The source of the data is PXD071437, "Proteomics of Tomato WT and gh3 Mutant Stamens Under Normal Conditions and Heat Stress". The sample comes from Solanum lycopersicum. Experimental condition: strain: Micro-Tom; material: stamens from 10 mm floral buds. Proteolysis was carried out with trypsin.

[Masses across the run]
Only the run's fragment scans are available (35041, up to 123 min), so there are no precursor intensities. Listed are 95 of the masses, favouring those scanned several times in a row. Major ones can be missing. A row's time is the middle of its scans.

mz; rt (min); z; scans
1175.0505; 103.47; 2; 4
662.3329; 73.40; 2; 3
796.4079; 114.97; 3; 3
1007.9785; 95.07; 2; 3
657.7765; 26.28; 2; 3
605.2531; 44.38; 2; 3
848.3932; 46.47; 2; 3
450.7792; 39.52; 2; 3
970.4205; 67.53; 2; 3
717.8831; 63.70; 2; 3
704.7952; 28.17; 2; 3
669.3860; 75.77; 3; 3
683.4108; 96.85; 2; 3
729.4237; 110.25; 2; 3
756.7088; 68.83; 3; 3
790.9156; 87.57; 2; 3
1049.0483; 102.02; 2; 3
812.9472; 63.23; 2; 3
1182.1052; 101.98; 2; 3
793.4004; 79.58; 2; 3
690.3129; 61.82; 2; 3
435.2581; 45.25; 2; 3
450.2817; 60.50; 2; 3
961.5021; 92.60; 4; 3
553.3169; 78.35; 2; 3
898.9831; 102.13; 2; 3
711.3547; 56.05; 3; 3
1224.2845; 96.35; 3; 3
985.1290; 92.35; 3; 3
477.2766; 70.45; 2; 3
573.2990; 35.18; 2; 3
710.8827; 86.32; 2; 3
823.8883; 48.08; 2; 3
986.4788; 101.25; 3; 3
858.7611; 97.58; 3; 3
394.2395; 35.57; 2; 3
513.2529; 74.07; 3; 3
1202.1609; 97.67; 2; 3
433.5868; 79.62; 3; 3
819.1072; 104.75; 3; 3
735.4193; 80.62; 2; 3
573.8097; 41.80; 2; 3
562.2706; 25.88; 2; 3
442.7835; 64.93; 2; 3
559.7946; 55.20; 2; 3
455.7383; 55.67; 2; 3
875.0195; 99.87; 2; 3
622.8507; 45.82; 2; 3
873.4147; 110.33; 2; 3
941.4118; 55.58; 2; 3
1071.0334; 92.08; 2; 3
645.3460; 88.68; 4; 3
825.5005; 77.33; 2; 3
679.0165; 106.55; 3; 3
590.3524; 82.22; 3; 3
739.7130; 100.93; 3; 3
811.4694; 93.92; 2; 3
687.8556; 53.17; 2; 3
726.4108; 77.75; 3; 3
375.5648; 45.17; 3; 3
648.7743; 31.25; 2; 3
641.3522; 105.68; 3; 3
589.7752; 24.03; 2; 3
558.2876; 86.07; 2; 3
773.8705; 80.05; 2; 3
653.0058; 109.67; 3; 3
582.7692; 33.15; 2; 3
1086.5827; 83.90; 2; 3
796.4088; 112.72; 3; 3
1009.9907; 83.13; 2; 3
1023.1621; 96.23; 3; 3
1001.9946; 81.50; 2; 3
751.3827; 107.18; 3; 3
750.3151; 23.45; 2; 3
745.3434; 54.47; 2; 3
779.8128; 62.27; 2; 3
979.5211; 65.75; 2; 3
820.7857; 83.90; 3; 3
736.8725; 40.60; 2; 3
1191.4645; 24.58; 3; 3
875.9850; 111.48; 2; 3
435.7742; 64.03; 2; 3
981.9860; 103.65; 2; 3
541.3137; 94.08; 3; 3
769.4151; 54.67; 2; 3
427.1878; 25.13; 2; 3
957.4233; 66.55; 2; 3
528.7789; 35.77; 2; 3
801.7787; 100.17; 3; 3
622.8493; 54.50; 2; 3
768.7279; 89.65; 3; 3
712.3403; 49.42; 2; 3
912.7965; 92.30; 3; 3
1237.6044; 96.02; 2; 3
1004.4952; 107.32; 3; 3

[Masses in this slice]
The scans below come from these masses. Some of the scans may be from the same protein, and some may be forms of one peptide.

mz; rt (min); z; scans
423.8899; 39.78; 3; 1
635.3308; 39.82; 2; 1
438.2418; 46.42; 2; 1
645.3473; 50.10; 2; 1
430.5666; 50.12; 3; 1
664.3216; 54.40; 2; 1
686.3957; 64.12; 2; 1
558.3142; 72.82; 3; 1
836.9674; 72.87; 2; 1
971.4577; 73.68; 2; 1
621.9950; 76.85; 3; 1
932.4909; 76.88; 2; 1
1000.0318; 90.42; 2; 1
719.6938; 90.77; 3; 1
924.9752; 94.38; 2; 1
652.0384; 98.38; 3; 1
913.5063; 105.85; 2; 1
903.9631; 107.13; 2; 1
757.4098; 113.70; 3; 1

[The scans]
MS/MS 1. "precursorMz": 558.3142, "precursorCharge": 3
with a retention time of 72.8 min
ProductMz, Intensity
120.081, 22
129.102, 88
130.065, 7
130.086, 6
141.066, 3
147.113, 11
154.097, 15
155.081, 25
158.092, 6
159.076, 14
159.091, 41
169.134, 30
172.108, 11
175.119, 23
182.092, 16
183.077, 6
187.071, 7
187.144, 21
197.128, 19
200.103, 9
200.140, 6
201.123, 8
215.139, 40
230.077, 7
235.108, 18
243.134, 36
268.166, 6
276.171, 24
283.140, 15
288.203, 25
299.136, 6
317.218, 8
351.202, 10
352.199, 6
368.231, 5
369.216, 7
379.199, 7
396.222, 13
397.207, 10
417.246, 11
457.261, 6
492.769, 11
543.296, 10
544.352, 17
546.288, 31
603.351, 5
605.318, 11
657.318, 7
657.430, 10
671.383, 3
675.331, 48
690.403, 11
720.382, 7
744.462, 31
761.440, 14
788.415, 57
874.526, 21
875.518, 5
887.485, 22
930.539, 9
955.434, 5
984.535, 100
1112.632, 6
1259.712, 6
Fragment ions: 175.12 y1, 288.20 y2, 417.25 y3, 546.29 y4, 675.33 y5, 788.42 y6, 887.49 y7, 984.54 y8, 492.77 y8++, 1112.63 y9, 1259.71 y10, 200.10 b2, 158.09 y1-NH3, 657.32 y5-H2O, 182.09 b2-H2O, 183.08 b2-NH3, 283.14 b3-H2O, 396.22 b4-H2O, 397.21 b4-NH3, 543.30 b5-H2O, 671.38 b6-H2O, 172.11 a2, 169.13 int PV-CO, 187.14 int TI-CO, 197.13 int PV, 215.14 int TI, 243.13 int LE, 276.17 int FK, 120.08 Imm-F
Putative IDs:
- QATIFKPVLEEELR (prob. 99%)
Protein: glycerol kinase (LOC101259139, A0A3Q7FRX8)
Likely interfering peptide: GEWSIVQGLK/2 at m/z 558.81, with 147.11 y1, 187.07 b2, 317.22 y3, 657.43 y6, 744.46 y7, 930.54 y8

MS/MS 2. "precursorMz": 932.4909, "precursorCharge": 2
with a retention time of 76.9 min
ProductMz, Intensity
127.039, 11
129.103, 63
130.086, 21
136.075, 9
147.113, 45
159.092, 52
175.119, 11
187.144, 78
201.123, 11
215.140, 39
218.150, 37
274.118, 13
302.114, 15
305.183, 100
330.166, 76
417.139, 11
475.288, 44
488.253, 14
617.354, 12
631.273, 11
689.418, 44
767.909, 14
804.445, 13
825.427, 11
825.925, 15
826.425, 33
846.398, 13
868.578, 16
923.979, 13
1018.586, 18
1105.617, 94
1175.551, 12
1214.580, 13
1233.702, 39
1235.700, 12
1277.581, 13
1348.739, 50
Fragment ions: 147.11 y1, 218.15 y2, 305.18 y3, 475.29 y5, 689.42 y7, 804.45 y8, 1018.59 y10, 1105.62 y11, 1233.70 y12, 617.35 y12++, 1348.74 y13, 767.91 y14++, 825.43 y15++, 215.14 b2, 330.17 b3, 631.27 b5, 846.40 b7, 1175.55 b10, 129.10 y1-H2O, 130.09 y1-NH3, 201.12 y2-NH3, 187.14 a2, 923.98 prec-NH3++, 274.12 int DW-CO, 302.11 int DW, 417.14 int DWD, 159.09 Imm-W, 825.93 y15++ 13C
Putative IDs:
- TLDWDKSTLDTLGISAK (prob. 99%)
Protein: glycerol kinase (LOC101259139, A0A3Q7FRX8)

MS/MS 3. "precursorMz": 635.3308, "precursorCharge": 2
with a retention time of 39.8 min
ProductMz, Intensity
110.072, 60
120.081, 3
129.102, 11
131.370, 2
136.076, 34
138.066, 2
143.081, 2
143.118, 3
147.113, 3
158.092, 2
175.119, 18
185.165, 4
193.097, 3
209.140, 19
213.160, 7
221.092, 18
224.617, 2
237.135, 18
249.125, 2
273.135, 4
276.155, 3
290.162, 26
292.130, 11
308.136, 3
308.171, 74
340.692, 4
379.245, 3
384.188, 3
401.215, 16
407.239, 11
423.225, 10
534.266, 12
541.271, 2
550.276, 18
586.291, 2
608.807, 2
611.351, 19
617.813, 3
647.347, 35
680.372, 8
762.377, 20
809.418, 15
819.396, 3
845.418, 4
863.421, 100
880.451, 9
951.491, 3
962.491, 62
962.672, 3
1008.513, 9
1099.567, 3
Fragment ions: 175.12 y1, 534.27 y5, 647.35 y6, 762.38 y7, 863.42 y8, 962.49 y9, 550.28 y10++, 308.17 b3, 407.24 b4, 1008.51 b10, 158.09 y1-NH3, 845.42 y8-H2O, 541.27 y10-H2O++, 290.16 b3-H2O, 143.12 a2, 379.25 a4, 209.14 int HV-CO, 237.14 int HV, 110.07 Imm-H
Putative IDs:
- GLHVTDISNASR (prob. 99%)
Protein: glycerol kinase (LOC101259139, A0A3Q7FRX8)

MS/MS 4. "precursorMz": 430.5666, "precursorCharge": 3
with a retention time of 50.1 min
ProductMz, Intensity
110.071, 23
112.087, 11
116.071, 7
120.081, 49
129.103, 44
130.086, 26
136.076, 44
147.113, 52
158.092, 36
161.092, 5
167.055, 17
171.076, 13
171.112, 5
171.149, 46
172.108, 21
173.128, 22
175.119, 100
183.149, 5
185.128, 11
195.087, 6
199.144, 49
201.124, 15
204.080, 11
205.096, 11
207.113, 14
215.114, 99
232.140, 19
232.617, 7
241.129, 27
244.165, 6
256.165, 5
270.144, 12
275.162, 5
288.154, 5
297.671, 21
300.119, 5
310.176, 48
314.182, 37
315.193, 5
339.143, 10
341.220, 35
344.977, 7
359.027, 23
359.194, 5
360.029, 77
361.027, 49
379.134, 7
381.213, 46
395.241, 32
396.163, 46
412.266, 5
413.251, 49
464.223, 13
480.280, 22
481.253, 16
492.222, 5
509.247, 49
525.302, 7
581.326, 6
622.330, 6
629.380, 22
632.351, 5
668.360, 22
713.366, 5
Fragment ions: 147.11 y1, 310.18 y2, 381.21 y3, 480.28 y4, 581.33 y5, 668.36 y6, 339.14 b3, 396.16 b4, 509.25 b5, 622.33 b6, 129.10 y1-H2O, 130.09 y1-NH3, 379.13 b4-NH3, 492.22 b5-NH3, 481.25 a5, 270.14 int STV-H2O, 288.15 int STV, 359.19 int STVA, 110.07 Imm-H, 136.08 Imm-Y
Putative IDs:
- SNHGLLSTVAYK (prob. 99%)
Protein: glycerol kinase (LOC101259139, A0A3Q7FRX8)

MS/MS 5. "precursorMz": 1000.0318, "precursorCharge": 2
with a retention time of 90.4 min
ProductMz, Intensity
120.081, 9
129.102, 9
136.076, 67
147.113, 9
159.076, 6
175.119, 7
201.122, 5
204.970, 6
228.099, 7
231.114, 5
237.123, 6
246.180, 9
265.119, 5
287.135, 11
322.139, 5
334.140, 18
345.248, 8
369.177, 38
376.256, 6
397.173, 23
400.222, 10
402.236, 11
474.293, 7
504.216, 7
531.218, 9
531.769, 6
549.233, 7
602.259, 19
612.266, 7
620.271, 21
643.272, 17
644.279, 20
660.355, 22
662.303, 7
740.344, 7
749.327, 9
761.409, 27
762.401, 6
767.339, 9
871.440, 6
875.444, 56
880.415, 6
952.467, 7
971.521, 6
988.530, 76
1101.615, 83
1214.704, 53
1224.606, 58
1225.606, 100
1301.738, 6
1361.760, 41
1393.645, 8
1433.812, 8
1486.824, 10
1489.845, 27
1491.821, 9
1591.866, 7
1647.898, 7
Fragment ions: 147.11 y1, 246.18 y2, 345.25 y3, 474.29 y4, 660.36 y6, 761.41 y7, 875.44 y8, 988.53 y9, 1101.62 y10, 1214.70 y11, 1361.76 y12, 1489.85 y14, 1647.90 y16, 129.10 y1-H2O, 971.52 y9-NH3, 334.14 b3-H2O, 549.23 b6-H2O, 620.27 b7-H2O, 767.34 b8-H2O, 880.42 b9-H2O, 159.08 int GT, 237.12 int TY-CO, 265.12 int TY, 287.14 int GTGA, 322.14 int TYG, 120.08 Imm-F, 136.08 Imm-Y
Putative IDs:
- STYGTGAFILLNTGEEVVK (prob. 90%)
Protein: glycerol kinase (LOC101259139, A0A3Q7FRX8)

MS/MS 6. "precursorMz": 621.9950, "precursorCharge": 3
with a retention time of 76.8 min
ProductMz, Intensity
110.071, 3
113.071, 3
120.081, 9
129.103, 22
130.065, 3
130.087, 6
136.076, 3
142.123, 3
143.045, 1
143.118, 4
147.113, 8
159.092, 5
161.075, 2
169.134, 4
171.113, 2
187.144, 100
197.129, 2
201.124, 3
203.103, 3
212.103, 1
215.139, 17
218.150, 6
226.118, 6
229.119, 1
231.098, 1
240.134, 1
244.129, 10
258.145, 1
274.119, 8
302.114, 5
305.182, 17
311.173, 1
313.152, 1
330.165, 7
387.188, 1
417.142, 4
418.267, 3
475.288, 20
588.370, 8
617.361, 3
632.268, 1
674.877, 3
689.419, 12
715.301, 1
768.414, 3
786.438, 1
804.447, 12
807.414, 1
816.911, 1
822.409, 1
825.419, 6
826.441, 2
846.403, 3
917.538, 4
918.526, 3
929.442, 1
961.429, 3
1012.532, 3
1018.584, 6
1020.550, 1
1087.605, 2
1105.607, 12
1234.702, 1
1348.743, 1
Same neutral mass as scan 2, at another charge and at about the same time. The peaks in common include that scan's y5, y7, y8, y10, y11, y12++, y13 and y15++.
Fragment ions: 147.11 y1, 218.15 y2, 305.18 y3, 418.27 y4, 475.29 y5, 588.37 y6, 689.42 y7, 804.45 y8, 917.54 y9, 1018.58 y10, 1105.61 y11, 617.36 y12++, 1348.74 y13, 674.88 y13++, 825.42 y15++, 215.14 b2, 330.17 b3, 846.40 b7, 129.10 y1-H2O, 130.09 y1-NH3, 201.12 y2-NH3, 786.44 y8-H2O, 1087.61 y11-H2O, 816.91 y15-NH3++, 197.13 b2-H2O, 929.44 b8-H2O, 187.14 a2, 143.12 int LG-CO, 171.11 int LG, 229.12 int LD, 240.13 int GIS-H2O, 244.13 int DK, 258.15 int GIS, 274.12 int DW-CO, 302.11 int DW, 387.19 int DTLG, 417.14 int DWD, 159.09 Imm-W
Putative IDs:
- TLDWDKSTLDTLGISAK (prob. 99%)
Protein: glycerol kinase (LOC101259139, A0A3Q7FRX8)

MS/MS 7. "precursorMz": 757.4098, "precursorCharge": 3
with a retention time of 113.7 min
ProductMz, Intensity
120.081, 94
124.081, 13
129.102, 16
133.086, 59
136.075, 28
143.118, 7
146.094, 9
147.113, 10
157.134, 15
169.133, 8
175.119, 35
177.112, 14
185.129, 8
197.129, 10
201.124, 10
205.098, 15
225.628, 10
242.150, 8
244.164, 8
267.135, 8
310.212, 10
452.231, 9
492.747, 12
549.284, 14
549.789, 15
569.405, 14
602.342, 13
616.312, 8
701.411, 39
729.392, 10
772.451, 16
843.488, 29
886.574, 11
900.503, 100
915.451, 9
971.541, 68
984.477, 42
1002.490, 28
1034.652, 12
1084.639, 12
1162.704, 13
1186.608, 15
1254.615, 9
Fragment ions: 175.12 y1, 602.34 y4, 701.41 y5, 772.45 y6, 843.49 y7, 900.50 y8, 971.54 y9, 1084.64 y10, 616.31 b6, 729.39 b7, 915.45 b9, 1002.49 b10, 1186.61 b12, 984.48 b10-H2O, 157.13 int AL-CO, 169.13 int PV-CO, 185.13 int AL, 197.13 int PV, 201.12 int SI, 242.15 int IAG, 136.08 Imm-Y
Putative IDs:
- APVNYALEGSIAIAGAAVQWLR (prob. 90%)
Protein: glycerol kinase (LOC101259139, A0A3Q7FRX8)

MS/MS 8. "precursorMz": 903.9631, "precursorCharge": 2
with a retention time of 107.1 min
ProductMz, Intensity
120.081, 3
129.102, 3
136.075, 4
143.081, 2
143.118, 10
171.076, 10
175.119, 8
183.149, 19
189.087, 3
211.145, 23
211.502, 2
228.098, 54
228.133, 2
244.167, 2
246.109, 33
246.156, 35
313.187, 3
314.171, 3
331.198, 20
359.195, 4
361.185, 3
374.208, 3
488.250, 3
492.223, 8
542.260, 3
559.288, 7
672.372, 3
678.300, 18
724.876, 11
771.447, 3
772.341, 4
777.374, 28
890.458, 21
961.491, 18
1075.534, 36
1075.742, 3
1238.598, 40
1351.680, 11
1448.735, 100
Fragment ions: 175.12 y1, 246.16 y2, 361.19 y3, 492.22 y4, 678.30 y5, 777.37 y6, 890.46 y7, 961.49 y8, 1075.53 y9, 1238.60 y10, 1351.68 y11, 1448.74 y12, 724.88 y12++, 189.09 b2, 246.11 b3, 359.20 b4, 171.08 b2-H2O, 228.10 b3-H2O, 331.20 a4, 183.15 int LP-CO, 211.15 int LP, 374.21 int PLY, 488.25 int PLYN, 559.29 int PLYNA, 672.37 int PLYNAI, 136.08 Imm-Y
Putative IDs:
- STGLPLYNAIVWMDAR (prob. 99%)
Protein: glycerol kinase (LOC101259139, A0A3Q7FRX8)

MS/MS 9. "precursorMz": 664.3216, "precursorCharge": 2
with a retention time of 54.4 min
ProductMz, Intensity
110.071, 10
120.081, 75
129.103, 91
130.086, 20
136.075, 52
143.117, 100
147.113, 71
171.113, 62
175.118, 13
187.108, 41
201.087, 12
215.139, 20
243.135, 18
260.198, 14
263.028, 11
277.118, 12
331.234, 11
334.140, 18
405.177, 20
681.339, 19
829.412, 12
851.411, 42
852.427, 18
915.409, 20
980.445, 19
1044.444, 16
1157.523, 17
Fragment ions: 147.11 y1, 681.34 y5, 915.41 y7, 1044.44 y8, 1157.52 y9, 171.11 b2, 129.10 y1-H2O, 130.09 y1-NH3, 851.41 y7-CH4SO, 980.45 y8-CH4SO, 143.12 a2, 215.14 int LE-CO, 243.14 int LE, 120.08 Imm-F
Putative IDs:
- AVLESM(ox)C(cam)FQVK (prob. 99%)
Protein: glycerol kinase (LOC101259139, A0A3Q7FRX8)

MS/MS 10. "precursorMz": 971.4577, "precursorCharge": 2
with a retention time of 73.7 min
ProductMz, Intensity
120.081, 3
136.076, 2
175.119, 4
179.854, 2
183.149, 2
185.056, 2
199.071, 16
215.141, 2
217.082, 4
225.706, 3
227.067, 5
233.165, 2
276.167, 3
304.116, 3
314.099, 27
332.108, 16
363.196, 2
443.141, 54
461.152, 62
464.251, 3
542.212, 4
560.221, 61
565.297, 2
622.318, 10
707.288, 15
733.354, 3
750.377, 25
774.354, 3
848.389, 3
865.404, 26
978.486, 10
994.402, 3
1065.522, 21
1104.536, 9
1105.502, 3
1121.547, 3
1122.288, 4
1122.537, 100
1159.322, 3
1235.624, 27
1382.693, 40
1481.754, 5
Fragment ions: 175.12 y1, 276.17 y2, 363.20 y3, 464.25 y4, 565.30 y5, 622.32 y6, 750.38 y7, 865.40 y8, 978.49 y9, 1065.52 y10, 1122.54 y11, 1235.62 y12, 1382.69 y13, 1481.75 y14, 332.11 b3, 461.15 b4, 560.22 b5, 707.29 b6, 733.35 y7-NH3, 1104.54 y11-H2O, 1105.50 y11-NH3, 227.07 b2-H2O, 314.10 b3-H2O, 443.14 b4-H2O, 542.21 b5-H2O, 217.08 a2, 304.12 a3, 120.08 Imm-F
Putative IDs:
- (ac)-SDSEVFIGSIDQGTTSTR (prob. 99%)
Protein: glycerol kinase (LOC101259139, A0A3Q7FRX8)

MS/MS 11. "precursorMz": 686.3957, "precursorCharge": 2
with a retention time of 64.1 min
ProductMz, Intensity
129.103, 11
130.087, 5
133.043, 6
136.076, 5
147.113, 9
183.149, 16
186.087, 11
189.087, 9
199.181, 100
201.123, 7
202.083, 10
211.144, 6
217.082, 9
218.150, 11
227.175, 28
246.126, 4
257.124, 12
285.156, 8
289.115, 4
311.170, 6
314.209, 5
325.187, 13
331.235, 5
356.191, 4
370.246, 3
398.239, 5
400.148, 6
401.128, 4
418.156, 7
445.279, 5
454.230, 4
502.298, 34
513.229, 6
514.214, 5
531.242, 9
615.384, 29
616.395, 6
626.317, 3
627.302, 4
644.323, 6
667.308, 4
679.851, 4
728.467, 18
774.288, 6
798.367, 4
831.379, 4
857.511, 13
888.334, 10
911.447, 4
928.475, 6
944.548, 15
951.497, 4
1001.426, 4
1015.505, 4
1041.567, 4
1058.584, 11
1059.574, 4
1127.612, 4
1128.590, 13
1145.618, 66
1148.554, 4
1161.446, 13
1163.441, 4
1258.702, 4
Fragment ions: 147.11 y1, 218.15 y2, 331.24 y3, 445.28 y4, 502.30 y5, 615.38 y6, 728.47 y7, 857.51 y8, 944.55 y9, 1058.58 y10, 1145.62 y11, 1258.70 y12, 227.18 b2, 314.21 b3, 644.32 b6, 1041.57 b10, 129.10 y1-H2O, 130.09 y1-NH3, 201.12 y2-NH3, 1127.61 y11-H2O, 1128.59 y11-NH3, 626.32 b6-H2O, 627.30 b6-NH3, 199.18 a2, 189.09 int SE-CO, 202.08 int SN, 217.08 int SE, 285.16 int IGN, 289.12 int SNS, 356.19 int GNIA, 398.24 int IIGN, 418.16 int SNSE
Putative IDs:
- IISNSEIIGNIAK (prob. 99%)
Protein: glycerol kinase (LOC101259139, A0A3Q7FRX8)

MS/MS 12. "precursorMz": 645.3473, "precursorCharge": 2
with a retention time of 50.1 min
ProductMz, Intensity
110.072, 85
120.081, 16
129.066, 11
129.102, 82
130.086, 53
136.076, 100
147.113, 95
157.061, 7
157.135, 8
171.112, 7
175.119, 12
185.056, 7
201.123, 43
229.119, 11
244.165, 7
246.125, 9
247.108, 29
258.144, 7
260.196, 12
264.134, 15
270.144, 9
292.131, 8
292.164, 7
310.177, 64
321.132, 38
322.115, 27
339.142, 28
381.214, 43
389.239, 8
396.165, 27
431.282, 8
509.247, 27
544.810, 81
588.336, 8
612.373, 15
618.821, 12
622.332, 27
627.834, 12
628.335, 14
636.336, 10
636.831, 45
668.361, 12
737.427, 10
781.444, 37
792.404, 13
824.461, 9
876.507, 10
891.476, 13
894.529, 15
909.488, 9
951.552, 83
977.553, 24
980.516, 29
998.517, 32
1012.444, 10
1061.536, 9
The same neutral mass as scan 4, in a different charge state and at about the same time. The peaks in common include that scan's b3, b4, b5, b6, y1, y2, y3 and y6.
Fragment ions: 147.11 y1, 310.18 y2, 381.21 y3, 668.36 y6, 781.44 y7, 894.53 y8, 951.55 y9, 544.81 y10++, 339.14 b3, 396.17 b4, 509.25 b5, 622.33 b6, 909.49 b9, 980.52 b10, 129.10 y1-H2O, 130.09 y1-NH3, 292.16 y2-H2O, 185.06 b2-NH3, 321.13 b3-H2O, 322.12 b3-NH3, 792.40 b8-H2O, 891.48 b9-H2O, 636.34 prec-H2O++, 636.83 prec-NH3++, 171.11 int GL, 201.12 int LS, 110.07 Imm-H, 136.08 Imm-Y
Putative IDs:
- SNHGLLSTVAYK (prob. 99%)
Protein: glycerol kinase (LOC101259139, A0A3Q7FRX8)

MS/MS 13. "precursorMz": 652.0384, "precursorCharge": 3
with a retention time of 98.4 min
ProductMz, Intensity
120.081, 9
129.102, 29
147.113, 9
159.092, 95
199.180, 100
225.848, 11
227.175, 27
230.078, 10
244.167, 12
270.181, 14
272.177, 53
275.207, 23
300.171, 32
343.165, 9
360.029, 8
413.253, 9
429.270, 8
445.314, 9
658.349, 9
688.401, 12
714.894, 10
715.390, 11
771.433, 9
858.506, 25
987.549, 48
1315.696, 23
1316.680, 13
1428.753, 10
Fragment ions: 147.11 y1, 275.21 y2, 445.31 y4, 688.40 y6, 858.51 y8, 987.55 y9, 1315.70 y12, 658.35 y12++, 1428.75 y13, 714.89 y13++, 771.43 y14++, 227.18 b2, 413.25 b3, 129.10 y1-H2O, 199.18 a2, 230.08 int DN, 272.18 int LW-CO, 300.17 int LW, 343.17 int LDN, 159.09 Imm-W, 715.39 y13++ 13C
Putative IDs:
- LLWLLDNVEGLNEAVKK (prob. 99%)
Protein: glycerol kinase (LOC101259139, A0A3Q7FRX8)

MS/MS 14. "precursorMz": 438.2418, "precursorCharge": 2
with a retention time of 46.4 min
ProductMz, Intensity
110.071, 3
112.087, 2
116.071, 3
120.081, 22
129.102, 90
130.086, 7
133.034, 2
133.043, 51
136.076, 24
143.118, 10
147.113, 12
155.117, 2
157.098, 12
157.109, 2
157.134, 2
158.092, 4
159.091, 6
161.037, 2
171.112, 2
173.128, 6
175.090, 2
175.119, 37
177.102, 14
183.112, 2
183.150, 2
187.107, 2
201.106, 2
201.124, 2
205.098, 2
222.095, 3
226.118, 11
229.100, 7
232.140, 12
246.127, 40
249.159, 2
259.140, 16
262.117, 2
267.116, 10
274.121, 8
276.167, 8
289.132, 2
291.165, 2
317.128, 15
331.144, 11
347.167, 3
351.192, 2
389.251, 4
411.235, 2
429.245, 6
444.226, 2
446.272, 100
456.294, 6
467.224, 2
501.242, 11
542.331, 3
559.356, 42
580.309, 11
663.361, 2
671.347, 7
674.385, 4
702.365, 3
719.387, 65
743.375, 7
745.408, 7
Fragment ions: 175.12 y1, 276.17 y2, 389.25 y3, 446.27 y4, 559.36 y5, 719.39 y6, 157.10 b2, 317.13 b3, 157.11 y1-H2O, 158.09 y1-NH3, 259.14 y2-NH3, 542.33 y5-NH3, 702.37 y6-NH3, 351.19 y6-H2O++, 129.10 a2, 289.13 a3, 143.12 int IG-CO, 171.11 int IG, 246.13 int C(cam)I-CO, 274.12 int C(cam)I, 331.14 int C(cam)IG, 444.23 int C(cam)IGI, 112.09 Imm-R-NH3, 133.04 Imm-C(cam)
Putative IDs:
- GVC(cam)IGITR (prob. 99%)
Protein: glycerol kinase (LOC101259139, A0A3Q7FRX8)

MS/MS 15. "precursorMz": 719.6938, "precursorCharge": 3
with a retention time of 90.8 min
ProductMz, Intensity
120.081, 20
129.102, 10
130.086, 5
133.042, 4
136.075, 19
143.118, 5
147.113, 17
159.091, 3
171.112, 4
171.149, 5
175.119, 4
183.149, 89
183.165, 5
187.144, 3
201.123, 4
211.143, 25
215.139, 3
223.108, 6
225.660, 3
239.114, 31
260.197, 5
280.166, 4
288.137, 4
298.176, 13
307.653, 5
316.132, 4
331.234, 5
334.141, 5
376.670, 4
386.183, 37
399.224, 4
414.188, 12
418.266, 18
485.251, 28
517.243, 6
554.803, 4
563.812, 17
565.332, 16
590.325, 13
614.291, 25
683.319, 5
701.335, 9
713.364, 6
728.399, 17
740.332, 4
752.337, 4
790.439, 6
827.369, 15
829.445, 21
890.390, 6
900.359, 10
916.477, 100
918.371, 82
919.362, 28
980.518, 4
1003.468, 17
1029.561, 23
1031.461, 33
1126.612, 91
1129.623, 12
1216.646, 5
Fragment ions: 147.11 y1, 260.20 y2, 331.23 y3, 418.27 y4, 565.33 y5, 728.40 y6, 829.45 y7, 916.48 y8, 1029.56 y9, 1126.61 y10, 563.81 y10++, 239.11 b2, 386.18 b3, 485.25 b4, 614.29 b5, 307.65 b5++, 918.37 b8, 1031.46 b9, 129.10 y1-H2O, 130.09 y1-NH3, 201.12 y4-NH3++, 554.80 y10-H2O++, 683.32 b6-H2O, 900.36 b8-H2O, 1003.47 a9, 143.12 int GL-CO, 171.11 int GL, 183.15 int LP-CO, 211.14 int LP, 280.17 int PIS-H2O, 298.18 int PIS, 399.22 int PIST, 120.08 Imm-F, 133.04 Imm-C(cam), 136.08 Imm-Y
Putative IDs:
- THFVESC(cam)GLPISTYFSALK (prob. 99%)
Protein: glycerol kinase (LOC101259139, A0A3Q7FRX8)

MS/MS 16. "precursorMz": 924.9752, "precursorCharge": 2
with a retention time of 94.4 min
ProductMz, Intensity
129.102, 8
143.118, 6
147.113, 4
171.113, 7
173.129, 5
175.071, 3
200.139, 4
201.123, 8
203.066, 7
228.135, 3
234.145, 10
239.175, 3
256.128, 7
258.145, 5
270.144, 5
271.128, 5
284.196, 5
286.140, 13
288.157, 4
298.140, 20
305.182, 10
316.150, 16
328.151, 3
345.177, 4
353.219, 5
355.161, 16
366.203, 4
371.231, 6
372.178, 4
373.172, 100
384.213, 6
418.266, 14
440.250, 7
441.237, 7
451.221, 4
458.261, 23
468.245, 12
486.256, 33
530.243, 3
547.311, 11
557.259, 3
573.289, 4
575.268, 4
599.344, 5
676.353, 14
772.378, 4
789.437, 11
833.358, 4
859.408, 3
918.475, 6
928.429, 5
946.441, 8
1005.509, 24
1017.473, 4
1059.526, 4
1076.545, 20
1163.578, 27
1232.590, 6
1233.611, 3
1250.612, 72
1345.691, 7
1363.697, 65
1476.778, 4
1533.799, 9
Fragment ions: 147.11 y1, 234.15 y2, 305.18 y3, 418.27 y4, 547.31 y5, 676.35 y6, 789.44 y7, 918.48 y8, 1005.51 y9, 1076.55 y10, 1163.58 y11, 1250.61 y12, 1363.70 y13, 1476.78 y14, 1533.80 y15, 203.07 b2, 316.15 b3, 373.17 b4, 486.26 b5, 599.34 b6, 129.10 y1-H2O, 1059.53 y10-NH3, 573.29 y11-H2O++, 1232.59 y12-H2O, 1345.69 y13-H2O, 298.14 b3-H2O, 355.16 b4-H2O, 468.25 b5-H2O, 175.07 a2, 288.16 a3, 345.18 a4, 458.26 a5, 143.12 int LG-CO, 171.11 int LG, 173.13 int SL-CO, 201.12 int SL, 258.15 int SLG, 284.20 int LGI, 371.23 int SLGI, 372.18 int EIE
Putative IDs:
- DSLGIISSASEIEELASK (prob. 99%)
Protein: glycerol kinase (LOC101259139, A0A3Q7FRX8)

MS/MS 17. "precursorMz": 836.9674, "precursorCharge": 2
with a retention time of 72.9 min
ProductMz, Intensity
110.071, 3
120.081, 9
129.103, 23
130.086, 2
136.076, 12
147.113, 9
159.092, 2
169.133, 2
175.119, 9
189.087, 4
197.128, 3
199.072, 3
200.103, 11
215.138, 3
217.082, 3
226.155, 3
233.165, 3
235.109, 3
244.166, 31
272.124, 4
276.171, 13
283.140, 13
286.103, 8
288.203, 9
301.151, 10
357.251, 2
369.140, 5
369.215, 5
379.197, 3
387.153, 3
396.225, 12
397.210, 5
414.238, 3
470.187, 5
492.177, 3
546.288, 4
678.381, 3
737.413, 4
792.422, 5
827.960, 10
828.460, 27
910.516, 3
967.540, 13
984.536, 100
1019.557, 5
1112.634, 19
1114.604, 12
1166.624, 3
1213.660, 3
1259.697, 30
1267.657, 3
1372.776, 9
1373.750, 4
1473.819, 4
The same neutral mass as scan 1, at another charge and at about the same time. Shared peaks include that scan's b2, y1, y2, y4, y8, y9 and y10.
Fragment ions: 175.12 y1, 288.20 y2, 546.29 y4, 984.54 y8, 1112.63 y9, 1259.70 y10, 1372.78 y11, 1473.82 y12, 737.41 y12++, 200.10 b2, 301.15 b3, 414.24 b4, 678.38 y11-NH3++, 283.14 b3-H2O, 396.23 b4-H2O, 397.21 b4-NH3, 827.96 prec-H2O++, 828.46 prec-NH3++, 169.13 int PV-CO, 197.13 int PV, 215.14 int TI, 226.16 int KP, 276.17 int FK, 120.08 Imm-F
Putative IDs:
- QATIFKPVLEEELR (prob. 99%)
Protein: glycerol kinase (LOC101259139, A0A3Q7FRX8)
Likely interfering peptide: DTSTTFNINGYTIPK/2 at m/z 836.42, with 147.11 y1, 217.08 b2, 244.17 y2, 357.25 y3, 792.42 y7, 1019.56 y9, 1166.62 y10

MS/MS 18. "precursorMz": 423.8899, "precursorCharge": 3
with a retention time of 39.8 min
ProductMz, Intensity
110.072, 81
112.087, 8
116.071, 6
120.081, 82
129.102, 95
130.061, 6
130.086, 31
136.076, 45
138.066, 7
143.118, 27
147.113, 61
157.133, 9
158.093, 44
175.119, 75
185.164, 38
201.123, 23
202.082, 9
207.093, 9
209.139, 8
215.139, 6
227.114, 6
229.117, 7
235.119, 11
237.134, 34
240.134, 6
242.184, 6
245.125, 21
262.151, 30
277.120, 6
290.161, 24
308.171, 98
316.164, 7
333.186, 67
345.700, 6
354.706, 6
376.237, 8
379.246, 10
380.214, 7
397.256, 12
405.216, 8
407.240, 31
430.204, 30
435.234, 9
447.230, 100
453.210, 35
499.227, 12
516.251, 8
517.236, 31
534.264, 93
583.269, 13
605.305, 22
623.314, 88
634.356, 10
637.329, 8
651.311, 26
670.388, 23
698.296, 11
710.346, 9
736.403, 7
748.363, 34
The same neutral mass as scan 3, at another charge and at about the same time. Recurring here: scan 3's b3, b4, y1 and y5.
Fragment ions: 175.12 y1, 262.15 y2, 333.19 y3, 447.23 y4, 534.26 y5, 308.17 b3, 407.24 b4, 623.31 b6, 736.40 b7, 158.09 y1-NH3, 245.13 y2-NH3, 316.16 y3-NH3, 430.20 y4-NH3, 516.25 y5-H2O, 517.24 y5-NH3, 290.16 b3-H2O, 605.31 b6-H2O, 143.12 a2, 379.25 a4, 201.12 int VT, 202.08 int SN, 209.14 int HV-CO, 229.12 int DI, 237.13 int HV, 453.21 int HVTD, 110.07 Imm-H, 112.09 Imm-R-NH3
Putative IDs:
- GLHVTDISNASR (prob. 99%)
Protein: glycerol kinase (LOC101259139, A0A3Q7FRX8)

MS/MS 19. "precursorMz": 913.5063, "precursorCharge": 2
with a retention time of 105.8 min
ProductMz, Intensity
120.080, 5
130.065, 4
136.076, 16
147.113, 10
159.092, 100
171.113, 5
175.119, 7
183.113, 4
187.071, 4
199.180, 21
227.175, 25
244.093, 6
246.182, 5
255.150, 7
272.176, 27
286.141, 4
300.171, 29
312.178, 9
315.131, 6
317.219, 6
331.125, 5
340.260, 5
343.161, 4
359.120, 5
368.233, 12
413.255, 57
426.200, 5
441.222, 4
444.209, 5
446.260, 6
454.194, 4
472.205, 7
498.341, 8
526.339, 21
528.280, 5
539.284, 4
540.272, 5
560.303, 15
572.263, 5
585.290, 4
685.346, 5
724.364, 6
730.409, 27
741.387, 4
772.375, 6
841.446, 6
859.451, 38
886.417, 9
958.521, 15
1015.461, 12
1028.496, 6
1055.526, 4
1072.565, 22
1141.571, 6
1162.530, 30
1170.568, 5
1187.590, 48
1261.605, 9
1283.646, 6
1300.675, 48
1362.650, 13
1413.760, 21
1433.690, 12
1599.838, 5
Against scan 13, the neutral mass is about 128.10 Da lighter. Shared peaks include that scan's b2, b3 and y1. Shifted by that mass: that scan's y4 to 317.22 (y3 here), y6 to 560.30 (y5 here), y8 to 730.41 (y7 here), y9 to 859.45 (y8 here), y12 to 1187.59 (y11 here).
Fragment ions: 147.11 y1, 246.18 y2, 317.22 y3, 446.26 y4, 560.30 y5, 730.41 y7, 859.45 y8, 958.52 y9, 1072.57 y10, 1187.59 y11, 1300.68 y12, 1413.76 y13, 1599.84 y14, 227.18 b2, 413.26 b3, 526.34 b4, 841.45 y8-H2O, 1170.57 y11-NH3, 585.29 y11-H2O++, 1283.65 y12-NH3, 199.18 a2, 498.34 a4, 171.11 int GL, 187.07 int EG, 244.09 int NE, 272.18 int LW-CO, 286.14 int VEG, 300.17 int LW, 315.13 int NEA, 343.16 int LDN, 528.28 int WLLD, 159.09 Imm-W
Putative IDs:
- LLWLLDNVEGLNEAVK (prob. 99%)
Protein: glycerol kinase (LOC101259139, A0A3Q7FRX8)

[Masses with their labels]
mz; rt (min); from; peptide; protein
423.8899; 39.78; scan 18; GLHVTDISNASR; glycerol kinase (A0A3Q7FRX8)
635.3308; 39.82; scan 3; GLHVTDISNASR; glycerol kinase (A0A3Q7FRX8)
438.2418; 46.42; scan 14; GVC(cam)IGITR; glycerol kinase (A0A3Q7FRX8)
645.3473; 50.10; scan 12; SNHGLLSTVAYK; glycerol kinase (A0A3Q7FRX8)
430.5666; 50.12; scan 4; SNHGLLSTVAYK; glycerol kinase (A0A3Q7FRX8)
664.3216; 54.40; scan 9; AVLESM(ox)C(cam)FQVK; glycerol kinase (A0A3Q7FRX8)
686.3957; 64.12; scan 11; IISNSEIIGNIAK; glycerol kinase (A0A3Q7FRX8)
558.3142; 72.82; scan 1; QATIFKPVLEEELR; glycerol kinase (A0A3Q7FRX8)
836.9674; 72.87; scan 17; QATIFKPVLEEELR; glycerol kinase (A0A3Q7FRX8)
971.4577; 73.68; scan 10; (ac)-SDSEVFIGSIDQGTTSTR; glycerol kinase (A0A3Q7FRX8)
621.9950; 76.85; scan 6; TLDWDKSTLDTLGISAK; glycerol kinase (A0A3Q7FRX8)
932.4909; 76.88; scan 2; TLDWDKSTLDTLGISAK; glycerol kinase (A0A3Q7FRX8)
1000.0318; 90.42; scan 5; STYGTGAFILLNTGEEVVK; glycerol kinase (A0A3Q7FRX8)
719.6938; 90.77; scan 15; THFVESC(cam)GLPISTYFSALK; glycerol kinase (A0A3Q7FRX8)
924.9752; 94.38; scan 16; DSLGIISSASEIEELASK; glycerol kinase (A0A3Q7FRX8)
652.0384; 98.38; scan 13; LLWLLDNVEGLNEAVKK; glycerol kinase (A0A3Q7FRX8)
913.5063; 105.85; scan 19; LLWLLDNVEGLNEAVK; glycerol kinase (A0A3Q7FRX8)
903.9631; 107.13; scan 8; STGLPLYNAIVWMDAR; glycerol kinase (A0A3Q7FRX8)
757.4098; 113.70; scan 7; APVNYALEGSIAIAGAAVQWLR; glycerol kinase (A0A3Q7FRX8)

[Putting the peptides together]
- Scans 1, 2, 3, 4, 5, 6, 7, 8, 9, 10, 11, 12, 13, 14, 15, 16, 17, 18 and 19: 15 peptides of glycerol kinase (LOC101259139, A0A3Q7FRX8). These scans cover residues 2-19, 98-113, 130-165, 188-199, 207-223, 228-240, 272-302, 307-346, 373-380, 390-400 and 487-500 of its 522 residues.